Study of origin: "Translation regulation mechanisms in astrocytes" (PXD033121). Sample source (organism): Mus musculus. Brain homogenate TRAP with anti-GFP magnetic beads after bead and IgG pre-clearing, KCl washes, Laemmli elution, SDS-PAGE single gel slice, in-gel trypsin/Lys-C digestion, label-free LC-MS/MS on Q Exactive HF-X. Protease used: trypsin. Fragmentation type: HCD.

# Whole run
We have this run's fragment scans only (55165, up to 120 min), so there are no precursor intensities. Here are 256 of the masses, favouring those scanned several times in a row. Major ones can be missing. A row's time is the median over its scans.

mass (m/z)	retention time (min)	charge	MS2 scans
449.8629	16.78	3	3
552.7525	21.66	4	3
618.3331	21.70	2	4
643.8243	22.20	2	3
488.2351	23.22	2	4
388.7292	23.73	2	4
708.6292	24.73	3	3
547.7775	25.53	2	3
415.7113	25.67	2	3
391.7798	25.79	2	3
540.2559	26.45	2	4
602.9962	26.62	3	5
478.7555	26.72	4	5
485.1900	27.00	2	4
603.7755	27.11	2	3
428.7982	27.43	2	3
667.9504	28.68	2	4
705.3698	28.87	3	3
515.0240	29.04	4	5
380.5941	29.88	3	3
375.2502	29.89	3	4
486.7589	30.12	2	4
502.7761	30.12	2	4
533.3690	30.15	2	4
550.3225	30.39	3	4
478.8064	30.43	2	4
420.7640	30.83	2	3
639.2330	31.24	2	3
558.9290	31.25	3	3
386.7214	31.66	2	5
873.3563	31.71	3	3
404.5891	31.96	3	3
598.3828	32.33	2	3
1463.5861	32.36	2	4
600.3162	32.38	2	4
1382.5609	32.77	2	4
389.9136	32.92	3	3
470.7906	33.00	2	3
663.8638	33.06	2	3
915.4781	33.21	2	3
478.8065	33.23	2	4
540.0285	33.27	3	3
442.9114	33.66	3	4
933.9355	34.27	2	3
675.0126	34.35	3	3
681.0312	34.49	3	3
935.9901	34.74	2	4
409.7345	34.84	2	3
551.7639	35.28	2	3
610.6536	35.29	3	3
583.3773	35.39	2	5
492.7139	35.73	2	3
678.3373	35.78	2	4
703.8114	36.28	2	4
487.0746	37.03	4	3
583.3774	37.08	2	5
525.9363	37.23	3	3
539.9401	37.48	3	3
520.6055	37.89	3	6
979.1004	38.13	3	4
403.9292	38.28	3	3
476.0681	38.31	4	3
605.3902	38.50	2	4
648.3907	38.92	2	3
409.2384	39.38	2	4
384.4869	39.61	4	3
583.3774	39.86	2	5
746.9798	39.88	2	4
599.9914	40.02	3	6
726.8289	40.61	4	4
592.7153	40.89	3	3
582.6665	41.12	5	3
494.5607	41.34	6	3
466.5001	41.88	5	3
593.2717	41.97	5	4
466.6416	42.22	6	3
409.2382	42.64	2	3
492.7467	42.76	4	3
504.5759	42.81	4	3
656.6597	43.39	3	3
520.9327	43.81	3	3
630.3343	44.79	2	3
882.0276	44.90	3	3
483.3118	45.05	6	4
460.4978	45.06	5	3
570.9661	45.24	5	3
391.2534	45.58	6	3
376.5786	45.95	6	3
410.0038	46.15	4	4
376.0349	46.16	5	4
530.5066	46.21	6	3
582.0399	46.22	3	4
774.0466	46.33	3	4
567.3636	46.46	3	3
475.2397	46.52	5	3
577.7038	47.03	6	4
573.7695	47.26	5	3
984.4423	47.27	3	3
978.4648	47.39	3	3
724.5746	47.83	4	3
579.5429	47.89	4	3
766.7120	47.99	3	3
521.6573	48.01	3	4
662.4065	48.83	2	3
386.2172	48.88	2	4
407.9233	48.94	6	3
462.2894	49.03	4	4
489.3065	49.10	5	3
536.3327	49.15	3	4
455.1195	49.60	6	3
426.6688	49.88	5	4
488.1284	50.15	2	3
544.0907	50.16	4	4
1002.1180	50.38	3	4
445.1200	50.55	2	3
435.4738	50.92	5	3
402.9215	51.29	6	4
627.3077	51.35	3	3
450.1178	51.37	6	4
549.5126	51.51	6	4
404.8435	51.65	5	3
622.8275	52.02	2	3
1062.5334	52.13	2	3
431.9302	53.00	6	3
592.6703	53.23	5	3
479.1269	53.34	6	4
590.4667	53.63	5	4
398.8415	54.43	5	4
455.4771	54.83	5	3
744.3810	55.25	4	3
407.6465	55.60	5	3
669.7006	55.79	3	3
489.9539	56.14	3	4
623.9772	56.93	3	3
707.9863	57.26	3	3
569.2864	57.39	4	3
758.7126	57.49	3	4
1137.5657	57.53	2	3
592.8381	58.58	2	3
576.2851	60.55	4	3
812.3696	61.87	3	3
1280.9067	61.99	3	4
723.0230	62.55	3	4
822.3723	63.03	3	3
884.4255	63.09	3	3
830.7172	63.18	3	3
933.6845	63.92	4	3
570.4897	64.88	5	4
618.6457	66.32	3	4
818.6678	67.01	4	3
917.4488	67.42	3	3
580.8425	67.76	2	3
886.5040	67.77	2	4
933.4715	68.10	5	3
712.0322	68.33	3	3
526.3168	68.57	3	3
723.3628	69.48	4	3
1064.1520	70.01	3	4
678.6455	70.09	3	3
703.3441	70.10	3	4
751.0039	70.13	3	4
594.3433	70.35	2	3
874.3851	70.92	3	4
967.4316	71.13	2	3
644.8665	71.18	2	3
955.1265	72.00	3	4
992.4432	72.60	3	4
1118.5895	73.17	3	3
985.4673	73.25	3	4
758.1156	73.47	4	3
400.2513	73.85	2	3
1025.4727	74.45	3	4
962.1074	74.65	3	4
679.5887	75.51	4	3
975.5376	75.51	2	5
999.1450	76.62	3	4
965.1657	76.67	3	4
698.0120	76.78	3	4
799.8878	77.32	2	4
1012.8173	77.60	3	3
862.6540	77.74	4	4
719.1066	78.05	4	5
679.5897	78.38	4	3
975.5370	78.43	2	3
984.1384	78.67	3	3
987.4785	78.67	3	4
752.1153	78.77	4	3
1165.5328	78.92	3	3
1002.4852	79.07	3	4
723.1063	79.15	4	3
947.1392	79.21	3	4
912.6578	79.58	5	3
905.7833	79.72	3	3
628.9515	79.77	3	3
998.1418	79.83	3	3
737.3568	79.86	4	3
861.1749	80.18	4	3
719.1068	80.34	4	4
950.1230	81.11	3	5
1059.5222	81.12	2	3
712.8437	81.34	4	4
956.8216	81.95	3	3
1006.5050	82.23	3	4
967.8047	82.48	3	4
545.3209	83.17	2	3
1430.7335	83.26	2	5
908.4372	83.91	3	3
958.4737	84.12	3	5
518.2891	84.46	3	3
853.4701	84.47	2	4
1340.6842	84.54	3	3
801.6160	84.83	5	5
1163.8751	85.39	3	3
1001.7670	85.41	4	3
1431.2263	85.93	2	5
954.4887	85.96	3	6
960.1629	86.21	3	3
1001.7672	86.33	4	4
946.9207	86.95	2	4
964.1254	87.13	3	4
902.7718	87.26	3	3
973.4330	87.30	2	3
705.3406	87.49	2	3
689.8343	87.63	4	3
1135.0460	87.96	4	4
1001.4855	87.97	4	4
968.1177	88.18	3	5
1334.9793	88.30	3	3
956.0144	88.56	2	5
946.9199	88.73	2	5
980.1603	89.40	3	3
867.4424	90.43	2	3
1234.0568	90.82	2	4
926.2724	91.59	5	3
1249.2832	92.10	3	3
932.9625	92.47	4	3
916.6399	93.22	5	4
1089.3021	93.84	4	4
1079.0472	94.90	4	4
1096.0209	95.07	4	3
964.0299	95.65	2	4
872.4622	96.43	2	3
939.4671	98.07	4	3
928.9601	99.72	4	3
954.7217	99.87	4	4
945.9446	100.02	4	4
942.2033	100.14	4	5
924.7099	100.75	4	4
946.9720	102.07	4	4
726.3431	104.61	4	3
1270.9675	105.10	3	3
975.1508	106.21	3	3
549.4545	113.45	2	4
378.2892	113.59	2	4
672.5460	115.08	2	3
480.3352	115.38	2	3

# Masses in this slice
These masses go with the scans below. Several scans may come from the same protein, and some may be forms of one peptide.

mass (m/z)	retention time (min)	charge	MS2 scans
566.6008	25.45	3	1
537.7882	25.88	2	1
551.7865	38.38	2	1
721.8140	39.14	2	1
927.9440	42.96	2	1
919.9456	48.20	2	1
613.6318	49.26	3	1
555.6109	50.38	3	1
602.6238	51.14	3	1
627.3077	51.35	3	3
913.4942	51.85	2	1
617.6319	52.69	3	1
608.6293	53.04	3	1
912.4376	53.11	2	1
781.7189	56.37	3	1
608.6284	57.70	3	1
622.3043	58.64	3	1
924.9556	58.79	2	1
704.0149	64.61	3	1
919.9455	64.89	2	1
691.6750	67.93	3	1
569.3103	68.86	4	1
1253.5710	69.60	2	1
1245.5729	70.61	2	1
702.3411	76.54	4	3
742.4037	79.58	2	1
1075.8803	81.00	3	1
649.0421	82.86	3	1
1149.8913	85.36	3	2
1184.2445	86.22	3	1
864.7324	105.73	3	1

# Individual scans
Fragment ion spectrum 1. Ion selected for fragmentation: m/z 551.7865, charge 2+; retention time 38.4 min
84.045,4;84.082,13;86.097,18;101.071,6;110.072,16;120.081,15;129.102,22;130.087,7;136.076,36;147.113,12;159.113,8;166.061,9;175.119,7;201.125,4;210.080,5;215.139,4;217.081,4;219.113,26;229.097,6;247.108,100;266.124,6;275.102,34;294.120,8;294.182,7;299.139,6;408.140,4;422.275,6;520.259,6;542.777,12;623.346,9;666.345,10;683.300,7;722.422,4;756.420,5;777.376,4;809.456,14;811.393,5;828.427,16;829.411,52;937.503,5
Sequence: (fo)-HQSVFTVTR [0.75]
Fragment annotation:
immonium Q-NH3 84.045
immonium Q 101.071
immonium H 110.072
immonium F 120.081
b1 166.061
y1 175.119
a2 266.124
b2 294.120
prec-H2O++ 542.777
y5 623.346
y6 722.422
y7 809.456
y8 937.503

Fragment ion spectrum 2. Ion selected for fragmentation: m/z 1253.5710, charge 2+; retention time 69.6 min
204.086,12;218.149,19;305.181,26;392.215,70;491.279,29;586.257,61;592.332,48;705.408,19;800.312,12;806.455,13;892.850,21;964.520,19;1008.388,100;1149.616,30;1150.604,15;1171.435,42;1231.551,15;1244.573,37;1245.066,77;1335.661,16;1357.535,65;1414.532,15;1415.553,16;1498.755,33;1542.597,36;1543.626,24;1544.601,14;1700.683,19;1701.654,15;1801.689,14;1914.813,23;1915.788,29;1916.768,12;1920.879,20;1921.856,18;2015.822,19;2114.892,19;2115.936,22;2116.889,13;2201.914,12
Sequence: unidentified

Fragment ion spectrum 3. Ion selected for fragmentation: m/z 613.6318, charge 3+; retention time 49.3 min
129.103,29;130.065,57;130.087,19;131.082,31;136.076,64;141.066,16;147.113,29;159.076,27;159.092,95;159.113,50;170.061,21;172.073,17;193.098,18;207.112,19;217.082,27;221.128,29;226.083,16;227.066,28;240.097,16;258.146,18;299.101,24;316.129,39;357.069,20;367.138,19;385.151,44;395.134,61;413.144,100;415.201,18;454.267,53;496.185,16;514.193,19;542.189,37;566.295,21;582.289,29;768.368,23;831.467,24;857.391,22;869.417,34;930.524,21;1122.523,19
Sequence: ASGNIHNYLTW(ox)YQQK [0.40]
Fragment annotation:
y1-H2O 129.103
y1-NH3 130.087
a2 131.082
immonium Y 136.076
b2-H2O 141.066
y1 147.113
b2 159.076
immonium W 159.092
y2-NH3 258.146
y4 566.295
y5 768.368
b8 857.391
y6 869.417

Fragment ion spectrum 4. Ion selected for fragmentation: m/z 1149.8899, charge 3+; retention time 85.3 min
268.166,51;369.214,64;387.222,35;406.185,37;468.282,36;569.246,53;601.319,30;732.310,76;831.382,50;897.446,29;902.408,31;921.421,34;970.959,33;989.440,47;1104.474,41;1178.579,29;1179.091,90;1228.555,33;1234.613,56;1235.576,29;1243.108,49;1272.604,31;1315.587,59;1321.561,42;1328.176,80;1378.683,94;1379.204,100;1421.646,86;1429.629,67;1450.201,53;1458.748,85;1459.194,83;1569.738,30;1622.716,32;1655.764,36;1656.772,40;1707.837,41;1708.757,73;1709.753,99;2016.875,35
Sequence: ATLTVDKSSSTAYMQLKSLTSEDSAVYYC(cam)AR with an M+1 precursor [0.90]
Fragment annotation:
b3-H2O 268.166
b4-H2O 369.214
b4 387.222
y3 406.185
b5-H2O 468.282
y4 569.246
b6 601.319
y5 732.310
y6 831.382
y7 902.408
y8 989.440
y9 1104.474
y22++ 1272.604

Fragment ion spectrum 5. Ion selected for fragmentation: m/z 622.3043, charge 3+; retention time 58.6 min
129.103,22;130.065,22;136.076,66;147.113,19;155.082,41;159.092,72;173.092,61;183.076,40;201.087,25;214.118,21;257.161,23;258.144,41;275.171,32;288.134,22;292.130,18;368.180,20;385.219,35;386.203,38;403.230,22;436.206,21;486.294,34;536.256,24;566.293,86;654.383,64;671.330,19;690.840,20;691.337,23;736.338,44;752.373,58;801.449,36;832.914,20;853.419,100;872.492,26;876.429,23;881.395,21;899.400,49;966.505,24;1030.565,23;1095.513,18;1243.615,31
Sequence: (ac)-ASGNIHNYLTWYQQK [0.85]
Fragment annotation:
y1-H2O 129.103
immonium Y 136.076
y1 147.113
immonium W 159.092
a2 173.092
b2-H2O 183.076
b2 201.087
y2-H2O 257.161
y2-NH3 258.144
y2 275.171
TW internal 288.134
YQ internal 292.130
y5-NH3++ 368.180
y3-H2O 385.219
y3-NH3 386.203
y3 403.230
y4 566.293
y10++ 690.840
y10++ isotope 691.337
b7 736.338
y5 752.373
y13++ 832.914
y6 853.419
y14++ 876.429
b8-H2O 881.395
b8 899.400
y7 966.505
b10-H2O 1095.513
y9 1243.615

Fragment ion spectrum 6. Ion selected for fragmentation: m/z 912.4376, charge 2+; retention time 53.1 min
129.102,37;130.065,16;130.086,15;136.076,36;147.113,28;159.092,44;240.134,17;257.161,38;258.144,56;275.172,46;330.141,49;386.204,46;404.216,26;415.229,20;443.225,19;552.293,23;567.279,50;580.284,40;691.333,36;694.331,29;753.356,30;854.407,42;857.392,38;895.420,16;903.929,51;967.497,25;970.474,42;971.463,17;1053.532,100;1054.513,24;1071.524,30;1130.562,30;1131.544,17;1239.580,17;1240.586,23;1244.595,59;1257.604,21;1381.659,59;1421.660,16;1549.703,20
Sequence: ASGNIHNYLTWYQ(deam)QK [0.99]
Fragment annotation:
y1-H2O 129.102
y1-NH3 130.086
immonium Y 136.076
y1 147.113
immonium W 159.092
y2-H2O 257.161
y2-NH3 258.144
y2 275.172
b4 330.141
y3-H2O 386.204
y3 404.216
a5 415.229
b5 443.225
a6 552.293
y4 567.279
b6 580.284
y10++ 691.333
b7 694.331
y5 753.356
y6 854.407
b8 857.392
prec-NH3++ 903.929
y7 967.497
b9 970.474
b10 1071.524
y8 1130.562
b11-H2O 1239.580
b11-NH3 1240.586
y9 1244.595
b11 1257.604
y10 1381.659
b13 1549.703

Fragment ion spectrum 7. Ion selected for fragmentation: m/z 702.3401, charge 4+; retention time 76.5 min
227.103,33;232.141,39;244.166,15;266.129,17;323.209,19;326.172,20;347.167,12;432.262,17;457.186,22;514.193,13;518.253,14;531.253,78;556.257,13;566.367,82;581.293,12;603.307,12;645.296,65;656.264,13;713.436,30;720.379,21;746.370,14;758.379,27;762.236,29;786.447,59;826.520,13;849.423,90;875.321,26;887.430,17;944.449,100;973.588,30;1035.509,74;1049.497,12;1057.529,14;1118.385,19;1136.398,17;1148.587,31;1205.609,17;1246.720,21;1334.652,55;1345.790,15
Sequence: QSHGKSLE(-h2o)WIGYIYPNNGGNGYNQK [0.20]; or QS(-h2o)HGKSLEWIGYIYPNNGGNGYNQK [0.10]; or QSHGKS(-h2o)LEWIGYIYPNNGGNGYNQK [0.10]
Fragment annotation under the best match:
b9++ 518.253
b15+++ 581.293
b11++ 603.307
b7-H2O 720.379
b8 849.423
b9 1035.509
b10 1148.587
b11 1205.609

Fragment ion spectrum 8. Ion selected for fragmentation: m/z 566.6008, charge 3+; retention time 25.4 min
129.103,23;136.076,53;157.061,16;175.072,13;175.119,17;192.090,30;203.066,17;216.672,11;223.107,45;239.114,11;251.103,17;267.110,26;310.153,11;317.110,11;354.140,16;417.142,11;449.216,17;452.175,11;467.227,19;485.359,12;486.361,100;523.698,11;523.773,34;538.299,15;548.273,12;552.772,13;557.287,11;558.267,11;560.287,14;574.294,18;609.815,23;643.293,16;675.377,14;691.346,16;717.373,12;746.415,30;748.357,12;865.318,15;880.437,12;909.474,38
Sequence: SDNYATHYAESVKGR [0.99]
Fragment annotation:
immonium Y 136.076
a2 175.072
y1 175.119
b2 203.066
ATH internal 310.153
b3 317.110
y9++ 523.773
y10++ 574.294
y11++ 609.815
y6 675.377
y12++ 691.346
y7 746.415
y8 909.474

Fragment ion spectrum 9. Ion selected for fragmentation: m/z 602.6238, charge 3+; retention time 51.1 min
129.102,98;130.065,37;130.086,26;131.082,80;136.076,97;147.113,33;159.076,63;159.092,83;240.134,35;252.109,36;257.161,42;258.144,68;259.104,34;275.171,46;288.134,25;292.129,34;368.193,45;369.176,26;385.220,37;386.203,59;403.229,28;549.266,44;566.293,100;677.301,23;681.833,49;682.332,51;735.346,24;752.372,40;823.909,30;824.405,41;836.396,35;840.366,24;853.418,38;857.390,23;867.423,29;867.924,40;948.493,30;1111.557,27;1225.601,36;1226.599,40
Compared with scan 6, this peptide measures about 18.01 Da lighter. The peaks in common include scan 6's y1 and y2. Shifted by that mass, divided by the ion's charge: scan 6's y9 to 1226.599, y10++ to 682.332.
Sequence: ASGNIHN(-nh3)YLTWYQQK [0.70]
Fragment annotation:
y1-H2O 129.102
y1-NH3 130.086
a2 131.082
immonium Y 136.076
y1 147.113
b2 159.076
immonium W 159.092
y2-H2O 257.161
y2-NH3 258.144
SGN internal 259.104
y2 275.171
TW internal 288.134
YQ internal 292.129
y3-H2O 385.220
y3-NH3 386.203
y3 403.229
y4-NH3 549.266
y4 566.293
b7 677.301
y10++ 682.332
y5-NH3 735.346
y5 752.372
y13++ 824.405
y6-NH3 836.396
b8 840.366
y6 853.418
y14++ 867.924
y7-H2O 948.493
y8-H2O 1111.557
y9 1226.599

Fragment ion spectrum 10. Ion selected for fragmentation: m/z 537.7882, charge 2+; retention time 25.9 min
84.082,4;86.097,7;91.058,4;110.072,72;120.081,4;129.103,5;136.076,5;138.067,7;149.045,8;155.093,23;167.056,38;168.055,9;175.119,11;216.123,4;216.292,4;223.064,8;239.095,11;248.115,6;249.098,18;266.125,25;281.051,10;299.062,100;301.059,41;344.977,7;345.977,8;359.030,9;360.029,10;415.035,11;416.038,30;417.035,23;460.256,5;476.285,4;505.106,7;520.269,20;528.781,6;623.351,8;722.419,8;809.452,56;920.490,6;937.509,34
Sequence: HQSVFTVTR [0.99]
Fragment annotation:
immonium H 110.072
immonium F 120.081
y1 175.119
b2-H2O 248.115
b2-NH3 249.098
b2 266.125
y8-H2O++ 460.256
y4 476.285
prec-H2O++ 528.781
y5 623.351
y6 722.419
y7 809.452
y8-NH3 920.490
y8 937.509

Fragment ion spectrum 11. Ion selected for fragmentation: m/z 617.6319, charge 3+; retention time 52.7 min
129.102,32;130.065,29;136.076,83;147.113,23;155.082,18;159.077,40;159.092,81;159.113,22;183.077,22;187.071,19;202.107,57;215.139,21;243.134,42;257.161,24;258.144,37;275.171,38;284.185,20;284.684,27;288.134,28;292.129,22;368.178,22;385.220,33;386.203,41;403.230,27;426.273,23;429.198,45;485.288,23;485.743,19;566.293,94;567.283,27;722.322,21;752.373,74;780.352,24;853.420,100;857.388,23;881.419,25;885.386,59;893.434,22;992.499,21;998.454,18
Against scan 5, this peptide measures about 14.02 Da lighter. The peaks in common include that scan's y1, y2, y3, y4, y5 and y6. Shifted by that mass: scan 5's b2 to 187.071, b7 to 722.322, b8 to 885.386.
Sequence: (fo)-ASGNIHNYLTWYQQK [0.60]; or AS(fo)GNIHNYLTWYQQK [0.25]
Fragment annotation under the best match:
y1-H2O 129.102
immonium Y 136.076
y1 147.113
a2 159.077
immonium W 159.092
b2 187.071
LT internal 215.139
y2-H2O 257.161
y2-NH3 258.144
y2 275.171
TW internal 288.134
YQ internal 292.129
y5-NH3++ 368.178
y3-H2O 385.220
y3-NH3 386.203
y3 403.230
y4 566.293
b7 722.322
y5 752.373
b13-NH3++ 780.352
y6 853.420
a8 857.388
b8 885.386

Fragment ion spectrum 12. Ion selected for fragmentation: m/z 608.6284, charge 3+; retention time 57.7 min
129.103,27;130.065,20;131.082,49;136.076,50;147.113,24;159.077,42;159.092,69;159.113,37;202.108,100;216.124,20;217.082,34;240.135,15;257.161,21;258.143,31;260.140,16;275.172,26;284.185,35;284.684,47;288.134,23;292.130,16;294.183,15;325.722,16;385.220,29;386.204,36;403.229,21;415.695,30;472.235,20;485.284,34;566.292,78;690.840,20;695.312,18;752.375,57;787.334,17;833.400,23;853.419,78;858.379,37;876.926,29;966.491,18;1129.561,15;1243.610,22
Relative to scan 5, this peptide measures about 41.03 Da lighter. Shared peaks include that scan's y2, y3, y4, y5, y6, y7, y9 and y10++. Shifted by that mass: that scan's b7 to 695.312, b8 to 858.379.
Sequence: ASGN(deam)IHNYLTWYQQK [0.90]
Fragment annotation:
y1-H2O 129.103
a2 131.082
immonium Y 136.076
y1 147.113
b2 159.077
immonium W 159.092
y2-H2O 257.161
y2-NH3 258.143
TW-CO internal 260.140
y2 275.172
TW internal 288.134
YQ internal 292.130
y3-H2O 385.220
y3-NH3 386.204
y3 403.229
y4 566.292
y10++ 690.840
b7 695.312
y5 752.375
y13++ 833.400
y6 853.419
b8 858.379
y14++ 876.926
y7 966.491
y8 1129.561
y9 1243.610

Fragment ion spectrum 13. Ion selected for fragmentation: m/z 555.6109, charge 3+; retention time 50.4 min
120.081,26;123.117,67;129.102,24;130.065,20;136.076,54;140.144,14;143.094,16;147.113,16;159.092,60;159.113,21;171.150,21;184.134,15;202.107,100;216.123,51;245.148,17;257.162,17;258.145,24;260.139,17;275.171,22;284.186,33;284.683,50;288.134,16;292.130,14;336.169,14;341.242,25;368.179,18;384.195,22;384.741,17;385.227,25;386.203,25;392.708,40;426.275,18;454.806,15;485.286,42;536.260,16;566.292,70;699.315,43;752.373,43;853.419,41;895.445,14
Against scan 12, the neutral mass is about 159.05 Da lighter. Recurring here: that scan's y1, y2, y4, y5 and y6. Shifted by that mass: that scan's b7 to 536.260 (b5 here), b8 to 699.315 (b6 here).
Sequence: GNIHNYLTWYQQK [0.99]
Fragment annotation:
y1-H2O 129.102
immonium Y 136.076
y1 147.113
immonium W 159.092
a3 257.162
y2-NH3 258.145
y2 275.171
y5-NH3++ 368.179
y3-NH3 386.203
b5 536.260
y4 566.292
b6 699.315
y5 752.373
y6 853.419
b8-H2O 895.445

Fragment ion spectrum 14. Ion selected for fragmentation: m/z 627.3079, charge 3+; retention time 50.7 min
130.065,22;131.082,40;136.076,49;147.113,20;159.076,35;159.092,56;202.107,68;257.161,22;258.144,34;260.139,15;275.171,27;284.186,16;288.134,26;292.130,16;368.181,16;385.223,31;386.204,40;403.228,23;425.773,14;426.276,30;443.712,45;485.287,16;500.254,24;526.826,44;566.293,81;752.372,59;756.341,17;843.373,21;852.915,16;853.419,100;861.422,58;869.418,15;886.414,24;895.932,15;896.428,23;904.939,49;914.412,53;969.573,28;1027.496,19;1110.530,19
Relative to scan 5, the neutral mass is about 15.01 Da heavier. Recurring here: that scan's y1, y2, y3, y4, y5 and y6. Shifted by that mass: that scan's b8 to 914.412.
Sequence: ASGNIH(cam)NYLTWYQQK [0.65]
Fragment annotation:
a2 131.082
immonium Y 136.076
y1 147.113
b2 159.076
immonium W 159.092
y2-H2O 257.161
y2-NH3 258.144
TW-CO internal 260.139
y2 275.171
TW internal 288.134
YQ internal 292.130
y3-NH3 386.204
y3 403.228
y4 566.293
y5 752.372
y13-NH3++ 852.915
y6 853.419
y13++ 861.422
a8 886.414
y14-H2O++ 895.932
y14-NH3++ 896.428
y14++ 904.939
b8 914.412
b9 1027.496
b10-H2O 1110.530

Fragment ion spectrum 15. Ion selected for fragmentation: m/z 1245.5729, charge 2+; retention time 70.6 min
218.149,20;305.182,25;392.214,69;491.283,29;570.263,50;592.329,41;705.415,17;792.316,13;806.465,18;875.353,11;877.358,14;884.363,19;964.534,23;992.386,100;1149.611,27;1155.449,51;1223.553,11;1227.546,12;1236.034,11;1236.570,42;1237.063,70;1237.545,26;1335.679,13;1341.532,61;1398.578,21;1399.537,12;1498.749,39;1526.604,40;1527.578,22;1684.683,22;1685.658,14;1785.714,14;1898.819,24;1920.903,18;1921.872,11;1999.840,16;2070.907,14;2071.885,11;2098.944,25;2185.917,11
Sequence: unknown

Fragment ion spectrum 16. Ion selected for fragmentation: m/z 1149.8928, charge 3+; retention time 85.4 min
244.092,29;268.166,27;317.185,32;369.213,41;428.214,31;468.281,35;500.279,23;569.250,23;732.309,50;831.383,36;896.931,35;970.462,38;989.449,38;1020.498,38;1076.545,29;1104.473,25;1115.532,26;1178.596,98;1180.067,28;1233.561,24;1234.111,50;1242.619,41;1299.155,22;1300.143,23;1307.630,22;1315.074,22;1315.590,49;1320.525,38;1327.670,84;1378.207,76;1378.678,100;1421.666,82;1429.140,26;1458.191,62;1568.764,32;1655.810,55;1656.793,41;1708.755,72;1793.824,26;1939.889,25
Sequence: ATLTVDKSSSTAYMQLKSLTSEDSAVYYC(cam)AR with an M+1 precursor [0.60]
Fragment annotation:
b3-H2O 268.166
b4-H2O 369.213
b5-H2O 468.281
y4 569.250
y5 732.309
y6 831.383
y8 989.449
y9 1104.473
b25-NH3++ 1300.143
b13-H2O 1307.630

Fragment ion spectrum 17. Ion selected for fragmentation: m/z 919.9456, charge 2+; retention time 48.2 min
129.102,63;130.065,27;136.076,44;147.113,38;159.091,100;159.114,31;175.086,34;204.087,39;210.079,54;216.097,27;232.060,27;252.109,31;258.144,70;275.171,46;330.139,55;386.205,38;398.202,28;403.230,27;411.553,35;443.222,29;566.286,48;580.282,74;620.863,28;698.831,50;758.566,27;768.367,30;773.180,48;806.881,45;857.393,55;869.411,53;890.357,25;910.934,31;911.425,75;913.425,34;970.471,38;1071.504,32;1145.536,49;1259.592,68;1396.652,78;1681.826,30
Relative to scan 12, the neutral mass is about 15.01 Da heavier. The peaks in common include scan 12's y1, y2, y3 and y4.
Sequence: ASGNIHNYLTW(ox)YQQK [0.90]
Fragment annotation:
y1-H2O 129.102
immonium Y 136.076
y1 147.113
immonium W 159.091
b3 216.097
HN internal 252.109
y2-NH3 258.144
y2 275.171
b4 330.139
y3-NH3 386.205
y3 403.230
b5 443.222
y4 566.286
b6 580.282
y10++ 698.831
y5 768.367
b8 857.393
y6 869.411
prec-H2O++ 910.934
prec-NH3++ 911.425
b9 970.471
b10 1071.504
y9 1259.592
y10 1396.652

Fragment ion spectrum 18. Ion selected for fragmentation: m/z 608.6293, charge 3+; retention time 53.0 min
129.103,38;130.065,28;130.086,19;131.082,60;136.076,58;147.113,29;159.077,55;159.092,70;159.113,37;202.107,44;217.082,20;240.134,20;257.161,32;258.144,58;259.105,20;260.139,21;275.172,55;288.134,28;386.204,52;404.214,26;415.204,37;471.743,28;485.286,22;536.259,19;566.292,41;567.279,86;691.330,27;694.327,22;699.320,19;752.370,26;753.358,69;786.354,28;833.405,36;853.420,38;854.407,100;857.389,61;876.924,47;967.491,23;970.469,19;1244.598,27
The same precursor as scan 12, but 5 min earlier. A modification may sit on another residue here, which would move the fragments between the two sites. Recurring here: scan 12's b2, y1, y2, y13++ and y14++.
Sequence: ASGNIHNYLTWYQ(deam)QK [0.99]
Fragment annotation:
y1-H2O 129.103
y1-NH3 130.086
a2 131.082
immonium Y 136.076
y1 147.113
b2 159.077
immonium W 159.092
y2-H2O 257.161
y2-NH3 258.144
SGN internal 259.105
TW-CO internal 260.139
y2 275.172
TW internal 288.134
y3-H2O 386.204
y3 404.214
b10++ 536.259
y4 567.279
y10++ 691.330
b7 694.327
y5 753.358
y13++ 833.405
y6 854.407
b8 857.389
y14++ 876.924
y7 967.491
b9 970.469
y9 1244.598

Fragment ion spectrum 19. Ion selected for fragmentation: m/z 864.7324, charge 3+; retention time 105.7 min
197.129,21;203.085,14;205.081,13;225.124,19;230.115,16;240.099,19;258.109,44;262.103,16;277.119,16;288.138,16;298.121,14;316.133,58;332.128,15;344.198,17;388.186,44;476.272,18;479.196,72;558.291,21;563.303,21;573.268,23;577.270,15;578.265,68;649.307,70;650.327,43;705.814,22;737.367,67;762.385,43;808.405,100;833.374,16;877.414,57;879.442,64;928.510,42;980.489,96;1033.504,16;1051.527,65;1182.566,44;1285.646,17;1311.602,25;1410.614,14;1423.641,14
Sequence: (ac)-LC(cam)YVALDFEQEMATAASSSSLEK [0.90]
Fragment annotation:
MA internal 203.085
AAS internal 230.115
EQ-H2O internal 240.099
EQ internal 258.109
SSS internal 262.103
FE internal 277.119
a2 288.138
b2-H2O 298.121
b2 316.133
EMA internal 332.128
y4 476.272
b3 479.196
y5 563.303
b4 578.265
b5 649.307
y7 737.367
b6 762.385
y8 808.405
b7 877.414
y9 879.442
y10 980.489
y11 1051.527
y12 1182.566
y13 1311.602
b11 1410.614

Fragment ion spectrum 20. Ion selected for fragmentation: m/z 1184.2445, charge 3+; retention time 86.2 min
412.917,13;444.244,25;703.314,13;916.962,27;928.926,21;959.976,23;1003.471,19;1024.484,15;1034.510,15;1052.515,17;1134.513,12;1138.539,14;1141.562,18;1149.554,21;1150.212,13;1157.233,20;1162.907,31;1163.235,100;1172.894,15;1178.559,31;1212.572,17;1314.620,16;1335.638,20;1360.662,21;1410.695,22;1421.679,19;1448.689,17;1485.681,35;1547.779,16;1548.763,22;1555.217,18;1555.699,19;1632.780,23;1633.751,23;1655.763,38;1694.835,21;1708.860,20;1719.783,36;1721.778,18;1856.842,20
Sequence: KLSDQC(cam)TGLQGFLVFHSFGGGTGSGFTSLLM(ox)ER [0.90]
Fragment annotation:
b4 444.244
y18++ 928.926
b17++ 959.976
b9 1003.471
b18-H2O++ 1024.484
y9-NH3 1052.515
y10-H2O 1138.539
prec-NH3+++ 1178.559
y12 1314.620
b12 1335.638
b13 1448.689
y15 1485.681
b14 1547.779
y16 1632.780
b15 1694.835
y17 1719.783
y18 1856.842

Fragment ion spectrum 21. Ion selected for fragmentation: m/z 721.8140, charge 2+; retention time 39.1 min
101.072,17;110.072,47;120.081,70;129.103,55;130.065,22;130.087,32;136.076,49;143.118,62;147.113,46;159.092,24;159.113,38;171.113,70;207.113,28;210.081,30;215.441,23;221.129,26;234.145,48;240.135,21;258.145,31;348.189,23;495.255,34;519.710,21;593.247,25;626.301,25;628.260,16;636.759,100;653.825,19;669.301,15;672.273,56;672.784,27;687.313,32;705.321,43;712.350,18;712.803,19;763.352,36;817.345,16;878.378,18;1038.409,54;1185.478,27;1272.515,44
Sequence: VASFC(cam)DHMFNSK [0.99]
Fragment annotation:
immonium H 110.072
immonium F 120.081
y1-H2O 129.103
y1-NH3 130.087
a2 143.118
y1 147.113
b2 171.113
y2 234.145
b3-H2O 240.135
b3 258.145
y3 348.189
y4 495.255
y8++ 519.710
y9++ 593.247
y5 626.301
y10++ 636.759
y11++ 672.273
prec-H2O++ 712.803
y6 763.352
b7 817.345
y7 878.378
y8 1038.409
y9 1185.478
y10 1272.515

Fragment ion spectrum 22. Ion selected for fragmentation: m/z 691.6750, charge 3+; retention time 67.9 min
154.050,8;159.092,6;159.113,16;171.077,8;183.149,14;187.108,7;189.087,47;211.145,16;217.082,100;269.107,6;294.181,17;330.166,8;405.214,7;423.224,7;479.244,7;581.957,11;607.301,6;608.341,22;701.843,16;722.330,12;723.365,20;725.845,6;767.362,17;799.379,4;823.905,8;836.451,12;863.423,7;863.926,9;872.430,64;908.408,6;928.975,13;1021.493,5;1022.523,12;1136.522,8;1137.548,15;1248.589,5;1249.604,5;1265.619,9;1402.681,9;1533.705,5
Sequence: unassigned

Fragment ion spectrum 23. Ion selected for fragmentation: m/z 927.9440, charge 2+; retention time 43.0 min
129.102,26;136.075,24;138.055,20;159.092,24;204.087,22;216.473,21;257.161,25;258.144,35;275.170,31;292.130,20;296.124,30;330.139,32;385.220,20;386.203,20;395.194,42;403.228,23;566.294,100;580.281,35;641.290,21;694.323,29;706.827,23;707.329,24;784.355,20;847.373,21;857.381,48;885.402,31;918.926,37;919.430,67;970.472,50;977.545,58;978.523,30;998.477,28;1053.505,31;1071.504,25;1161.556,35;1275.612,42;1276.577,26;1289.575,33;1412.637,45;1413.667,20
Against scan 5, this peptide measures about 10.02 Da lighter. Shared peaks include scan 5's y2, y3 and y4.
Sequence: ASGNIHNYLTW(diox)YQQK [0.90]
Fragment annotation:
y1-H2O 129.102
immonium Y 136.075
immonium W 159.092
y2-H2O 257.161
y2-NH3 258.144
y2 275.170
YQ internal 292.130
b4 330.139
y3-H2O 385.220
y3-NH3 386.203
y3 403.228
y4 566.294
b6 580.281
b7 694.323
y10++ 706.827
y10++ isotope 707.329
y5 784.355
b8 857.381
y6 885.402
prec-H2O++ 918.926
prec-NH3++ 919.430
b9 970.472
y7 998.477
b10-H2O 1053.505
b10 1071.504
y8 1161.556
y9 1275.612
b11 1289.575
y10 1412.637

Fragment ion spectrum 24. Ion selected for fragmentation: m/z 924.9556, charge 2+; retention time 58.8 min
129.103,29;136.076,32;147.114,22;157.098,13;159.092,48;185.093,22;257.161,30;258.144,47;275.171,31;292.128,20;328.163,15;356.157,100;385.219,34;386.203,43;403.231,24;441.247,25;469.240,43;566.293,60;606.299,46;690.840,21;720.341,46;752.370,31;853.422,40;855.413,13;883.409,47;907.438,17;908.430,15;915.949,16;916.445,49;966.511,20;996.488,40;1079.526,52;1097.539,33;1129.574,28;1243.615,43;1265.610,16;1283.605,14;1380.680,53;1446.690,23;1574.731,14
Compared with scan 23, this peptide measures about 5.98 Da lighter. Shared peaks include scan 23's y2, y3 and y4. Moved by the same mass: that scan's b11 to 1283.605.
Sequence: (+26)-ASGNIHNYLTWYQQK [0.85]
Fragment annotation:
y1-H2O 129.103
immonium Y 136.076
y1 147.114
a2 157.098
immonium W 159.092
b2 185.093
y2-H2O 257.161
y2-NH3 258.144
y2 275.171
YQ internal 292.128
a4 328.163
b4 356.157
y3-H2O 385.219
y3-NH3 386.203
y3 403.231
a5 441.247
b5 469.240
y4 566.293
b6 606.299
y10++ 690.840
b7 720.341
y5 752.370
y6 853.422
a8 855.413
b8 883.409
prec-H2O++ 915.949
prec-NH3++ 916.445
y7 966.511
b9 996.488
b10-H2O 1079.526
b10 1097.539
y8 1129.574
y9 1243.615
b11-H2O 1265.610
b11 1283.605
y10 1380.680
b12 1446.690
b13 1574.731

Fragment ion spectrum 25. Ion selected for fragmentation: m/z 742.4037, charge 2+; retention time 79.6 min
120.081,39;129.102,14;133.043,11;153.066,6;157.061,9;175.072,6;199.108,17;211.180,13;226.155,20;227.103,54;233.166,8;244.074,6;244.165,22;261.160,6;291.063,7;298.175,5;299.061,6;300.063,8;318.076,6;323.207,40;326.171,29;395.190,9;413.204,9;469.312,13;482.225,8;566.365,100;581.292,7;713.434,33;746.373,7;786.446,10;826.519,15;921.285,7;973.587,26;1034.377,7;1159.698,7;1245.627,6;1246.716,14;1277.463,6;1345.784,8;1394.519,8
Sequence: (+26)-VLDDGELLVQQTK [0.35]
Fragment annotation:
y1-H2O 129.102
a2 211.180
y11 1245.627

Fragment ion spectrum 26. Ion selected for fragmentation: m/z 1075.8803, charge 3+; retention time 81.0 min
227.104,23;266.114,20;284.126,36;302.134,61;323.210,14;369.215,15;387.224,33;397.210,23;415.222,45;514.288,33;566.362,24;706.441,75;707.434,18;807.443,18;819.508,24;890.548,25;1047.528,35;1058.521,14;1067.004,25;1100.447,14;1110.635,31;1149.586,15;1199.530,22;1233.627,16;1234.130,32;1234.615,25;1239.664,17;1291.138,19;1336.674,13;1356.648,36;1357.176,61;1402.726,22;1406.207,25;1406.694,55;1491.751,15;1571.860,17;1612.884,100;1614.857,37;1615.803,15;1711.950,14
Sequence: (ac)-TTGIVMDSGDGVTHTVPIYEGYALPHAILR [0.40]
Fragment annotation:
b2-H2O 227.104
b3-H2O 284.126
b3 302.134
a4 387.224
b4-H2O 397.210
b4 415.222
b5 514.288
y6 706.441
y7 819.508
y8 890.548
y10 1110.635
y23++ 1233.627
y23++ isotope 1234.130
y11 1239.664
y24++ 1291.138
y12 1402.726
y26++ 1406.207
y14 1612.884
y15 1711.950

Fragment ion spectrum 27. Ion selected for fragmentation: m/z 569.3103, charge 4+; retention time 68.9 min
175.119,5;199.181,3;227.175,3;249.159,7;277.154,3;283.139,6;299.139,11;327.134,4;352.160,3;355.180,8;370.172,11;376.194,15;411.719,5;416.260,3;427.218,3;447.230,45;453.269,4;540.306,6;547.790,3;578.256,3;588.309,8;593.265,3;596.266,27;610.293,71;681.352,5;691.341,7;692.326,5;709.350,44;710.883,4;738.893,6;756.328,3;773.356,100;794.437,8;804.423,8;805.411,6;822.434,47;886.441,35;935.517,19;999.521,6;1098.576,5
Sequence: SIIHEEIEIARGQTVALHEK with an M+1 precursor [0.50]
Fragment annotation:
b6++ 355.180
b7++ 411.719
a6 681.352
b6-H2O 691.341
b6 709.350
b13++ 738.893
a7 794.437
b7-H2O 804.423
b7 822.434

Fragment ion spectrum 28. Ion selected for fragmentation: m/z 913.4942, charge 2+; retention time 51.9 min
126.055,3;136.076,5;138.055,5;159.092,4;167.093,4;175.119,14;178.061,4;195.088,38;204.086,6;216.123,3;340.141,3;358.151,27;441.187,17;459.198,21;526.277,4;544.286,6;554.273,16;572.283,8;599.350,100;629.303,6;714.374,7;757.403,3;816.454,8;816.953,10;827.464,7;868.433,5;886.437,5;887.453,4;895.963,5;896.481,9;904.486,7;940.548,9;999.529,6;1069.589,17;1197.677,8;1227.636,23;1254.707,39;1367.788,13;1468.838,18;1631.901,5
Sequence: GHYTIGKEIIDPVLDR [0.99]
Fragment annotation:
immonium Y 136.076
a2 167.093
y1 175.119
b2 195.088
b3-H2O 340.141
b3 358.151
b4-H2O 441.187
b4 459.198
a5 544.286
b5-H2O 554.273
b5 572.283
y5 599.350
b6 629.303
y6 714.374
b7 757.403
y14++ 816.454
y14++ isotope 816.953
y7 827.464
b8-H2O 868.433
b8 886.437
prec-H2O++ 904.486
y8 940.548
b9 999.529
y9 1069.589
y10 1197.677
b11 1227.636
y11 1254.707
y12 1367.788
y13 1468.838
y14 1631.901

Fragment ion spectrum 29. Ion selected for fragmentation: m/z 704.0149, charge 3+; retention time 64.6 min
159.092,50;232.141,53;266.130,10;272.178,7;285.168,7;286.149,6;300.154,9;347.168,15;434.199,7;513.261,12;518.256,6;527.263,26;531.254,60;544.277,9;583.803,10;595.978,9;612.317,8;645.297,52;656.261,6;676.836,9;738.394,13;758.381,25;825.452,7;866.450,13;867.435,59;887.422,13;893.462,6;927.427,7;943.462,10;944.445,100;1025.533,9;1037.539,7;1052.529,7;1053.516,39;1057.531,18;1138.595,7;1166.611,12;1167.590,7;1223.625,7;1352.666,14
Sequence: DAKDLTIVYEAQSEEN(deam)KR [0.15]; or DAKDLTIVYEAQ(deam)SEENKR [0.10]; or SPGMEKINDLRYPPYSSR [0.05]
Fragment annotation under the best match:
y8-H2O 944.445

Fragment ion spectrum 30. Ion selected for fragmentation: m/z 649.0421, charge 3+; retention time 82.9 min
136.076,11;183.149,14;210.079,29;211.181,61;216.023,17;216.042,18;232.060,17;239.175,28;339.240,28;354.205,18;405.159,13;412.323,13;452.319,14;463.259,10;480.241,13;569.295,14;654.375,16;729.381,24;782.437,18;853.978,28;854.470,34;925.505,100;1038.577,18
Sequence: (+26)-VLDSGAPIKIPVGPETLGR [0.35]
Fragment annotation:
a2 211.181
b2 239.175
PIK internal 339.240
b3 354.205
PIKI internal 452.319
y9++ 463.259
b5-H2O 480.241
b6 569.295
y7 729.381
y17++ 853.978
y9 925.505
y10 1038.577

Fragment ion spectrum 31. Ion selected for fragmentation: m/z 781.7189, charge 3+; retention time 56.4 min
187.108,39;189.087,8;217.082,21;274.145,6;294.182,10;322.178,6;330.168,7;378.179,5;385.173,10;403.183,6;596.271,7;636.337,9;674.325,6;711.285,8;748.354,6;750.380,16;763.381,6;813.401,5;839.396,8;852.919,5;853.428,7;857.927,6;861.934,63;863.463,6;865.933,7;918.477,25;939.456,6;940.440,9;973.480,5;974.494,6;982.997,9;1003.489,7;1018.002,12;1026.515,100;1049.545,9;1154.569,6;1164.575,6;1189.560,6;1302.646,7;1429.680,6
Sequence: none found

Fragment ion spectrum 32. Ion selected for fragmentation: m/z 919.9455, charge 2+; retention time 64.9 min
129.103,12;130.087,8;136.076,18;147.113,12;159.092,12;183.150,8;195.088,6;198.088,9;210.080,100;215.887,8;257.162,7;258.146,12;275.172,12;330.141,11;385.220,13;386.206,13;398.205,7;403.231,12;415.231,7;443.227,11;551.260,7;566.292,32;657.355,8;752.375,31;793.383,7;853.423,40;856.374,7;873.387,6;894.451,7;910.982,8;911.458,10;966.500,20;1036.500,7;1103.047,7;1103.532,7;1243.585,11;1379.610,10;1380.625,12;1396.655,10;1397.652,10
Same precursor as scan 17, but 17 min later. A modification may sit on another residue here, which would move the fragments between the two sites. Recurring here: that scan's b4, b5, y1, y2, y3 and y4.
Sequence: ASGNIH(ox)NYLTWYQQK [0.70]
Fragment annotation:
y1-H2O 129.103
y1-NH3 130.087
immonium Y 136.076
y1 147.113
immonium W 159.092
b3-H2O 198.088
y2-H2O 257.162
y2-NH3 258.146
y2 275.172
b4 330.141
y3-H2O 385.220
y3-NH3 386.206
y3 403.231
a5 415.231
b5 443.227
y4 566.292
y5 752.375
y6 853.423
b8 873.387
y7 966.500

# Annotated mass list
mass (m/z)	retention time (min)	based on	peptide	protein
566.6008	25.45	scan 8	SDNYATHYAESVKGR	Igh
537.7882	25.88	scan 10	HQSVFTVTR	C1qc
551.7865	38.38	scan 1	(fo)-HQSVFTVTR (uncertain)	C1qc, if the peptide is right
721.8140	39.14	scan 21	VASFC(cam)DHMFNSK	C1qc
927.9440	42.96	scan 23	ASGNIHNYLTW(diox)YQQK	LC protein (A0A0C6EL31)
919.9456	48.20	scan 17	ASGNIHNYLTW(ox)YQQK	LC protein (A0A0C6EL31)
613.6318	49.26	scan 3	ASGNIHNYLTW(ox)YQQK (only a guess)	LC protein (A0A0C6EL31), if the peptide is right
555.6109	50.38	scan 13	GNIHNYLTWYQQK	LC protein (A0A0C6EL31)
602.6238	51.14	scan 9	ASGNIHN(-nh3)YLTWYQQK (uncertain)	LC protein (A0A0C6EL31), if the peptide is right
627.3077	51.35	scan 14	ASGNIH(cam)NYLTWYQQK (uncertain)	LC protein (A0A0C6EL31), if the peptide is right
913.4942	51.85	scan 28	GHYTIGKEIIDPVLDR	Tuba4a
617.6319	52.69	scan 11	(fo)-ASGNIHNYLTWYQQK (site uncertain)	LC protein (A0A0C6EL31)
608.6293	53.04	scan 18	ASGNIHNYLTWYQ(deam)QK	LC protein (A0A0C6EL31)
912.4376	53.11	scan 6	ASGNIHNYLTWYQ(deam)QK	LC protein (A0A0C6EL31)
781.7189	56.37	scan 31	unknown	-
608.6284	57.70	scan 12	ASGN(deam)IHNYLTWYQQK	LC protein (A0A0C6EL31)
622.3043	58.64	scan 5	(ac)-ASGNIHNYLTWYQQK	LC protein (A0A0C6EL31)
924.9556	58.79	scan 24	(+26)-ASGNIHNYLTWYQQK	LC protein (A0A0C6EL31)
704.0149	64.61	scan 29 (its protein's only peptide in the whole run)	DAKDLTIVYEAQSEEN(deam)KR (only a guess)	Ccdc178, if the peptide is right (rests on one peptide)
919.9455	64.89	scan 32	ASGNIH(ox)NYLTWYQQK (uncertain)	LC protein (A0A0C6EL31), if the peptide is right
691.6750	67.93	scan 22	unknown	-
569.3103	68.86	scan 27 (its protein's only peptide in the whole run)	SIIHEEIEIARGQTVALHEK with an M+1 precursor (only a guess)	Ccdc178, if the peptide is right (rests on one peptide)
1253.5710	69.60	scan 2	unknown	-
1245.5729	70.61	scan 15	unknown	-
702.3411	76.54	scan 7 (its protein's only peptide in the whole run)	QSHGKSLE(-h2o)WIGYIYPNNGGNGYNQK (only a guess)	Igh, if the peptide is right (rests on one peptide)
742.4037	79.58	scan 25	(+26)-VLDDGELLVQQTK (only a guess)	Nsf, if the peptide is right
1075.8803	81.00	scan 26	(ac)-TTGIVMDSGDGVTHTVPIYEGYALPHAILR (only a guess)	Actg1 (or a close relative), if the peptide is right
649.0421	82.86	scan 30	(+26)-VLDSGAPIKIPVGPETLGR (only a guess)	Atp5f1b, if the peptide is right
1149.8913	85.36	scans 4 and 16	ATLTVDKSSSTAYMQLKSLTSEDSAVYYC(cam)AR with an M+1 precursor	Ighv1-42
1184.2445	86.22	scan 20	KLSDQC(cam)TGLQGFLVFHSFGGGTGSGFTSLLM(ox)ER	Tuba4a
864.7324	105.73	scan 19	(ac)-LC(cam)YVALDFEQEMATAASSSSLEK	Actg1 (or a close relative)

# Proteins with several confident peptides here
- Scans 5, 6, 11, 12, 13, 17, 18, 23 and 24: 2 peptides of LC protein (LC, A0A0C6EL31). These scans cover residues 45-59 of its 234 residues. Scans 3, 9, 14 and 32 may belong here too.
- Scans 10 and 21: 2 peptides of Complement C1q subcomponent subunit C (C1qc, Q02105). These scans cover residues 119-127 and 190-201 of its 246 residues. Scan 1 may belong here too.
- Scans 20 and 28: 2 peptides of Tubulin alpha-4A chain (Tuba4a, P68368). These scans cover residues 106-121 and 124-156 of its 448 residues.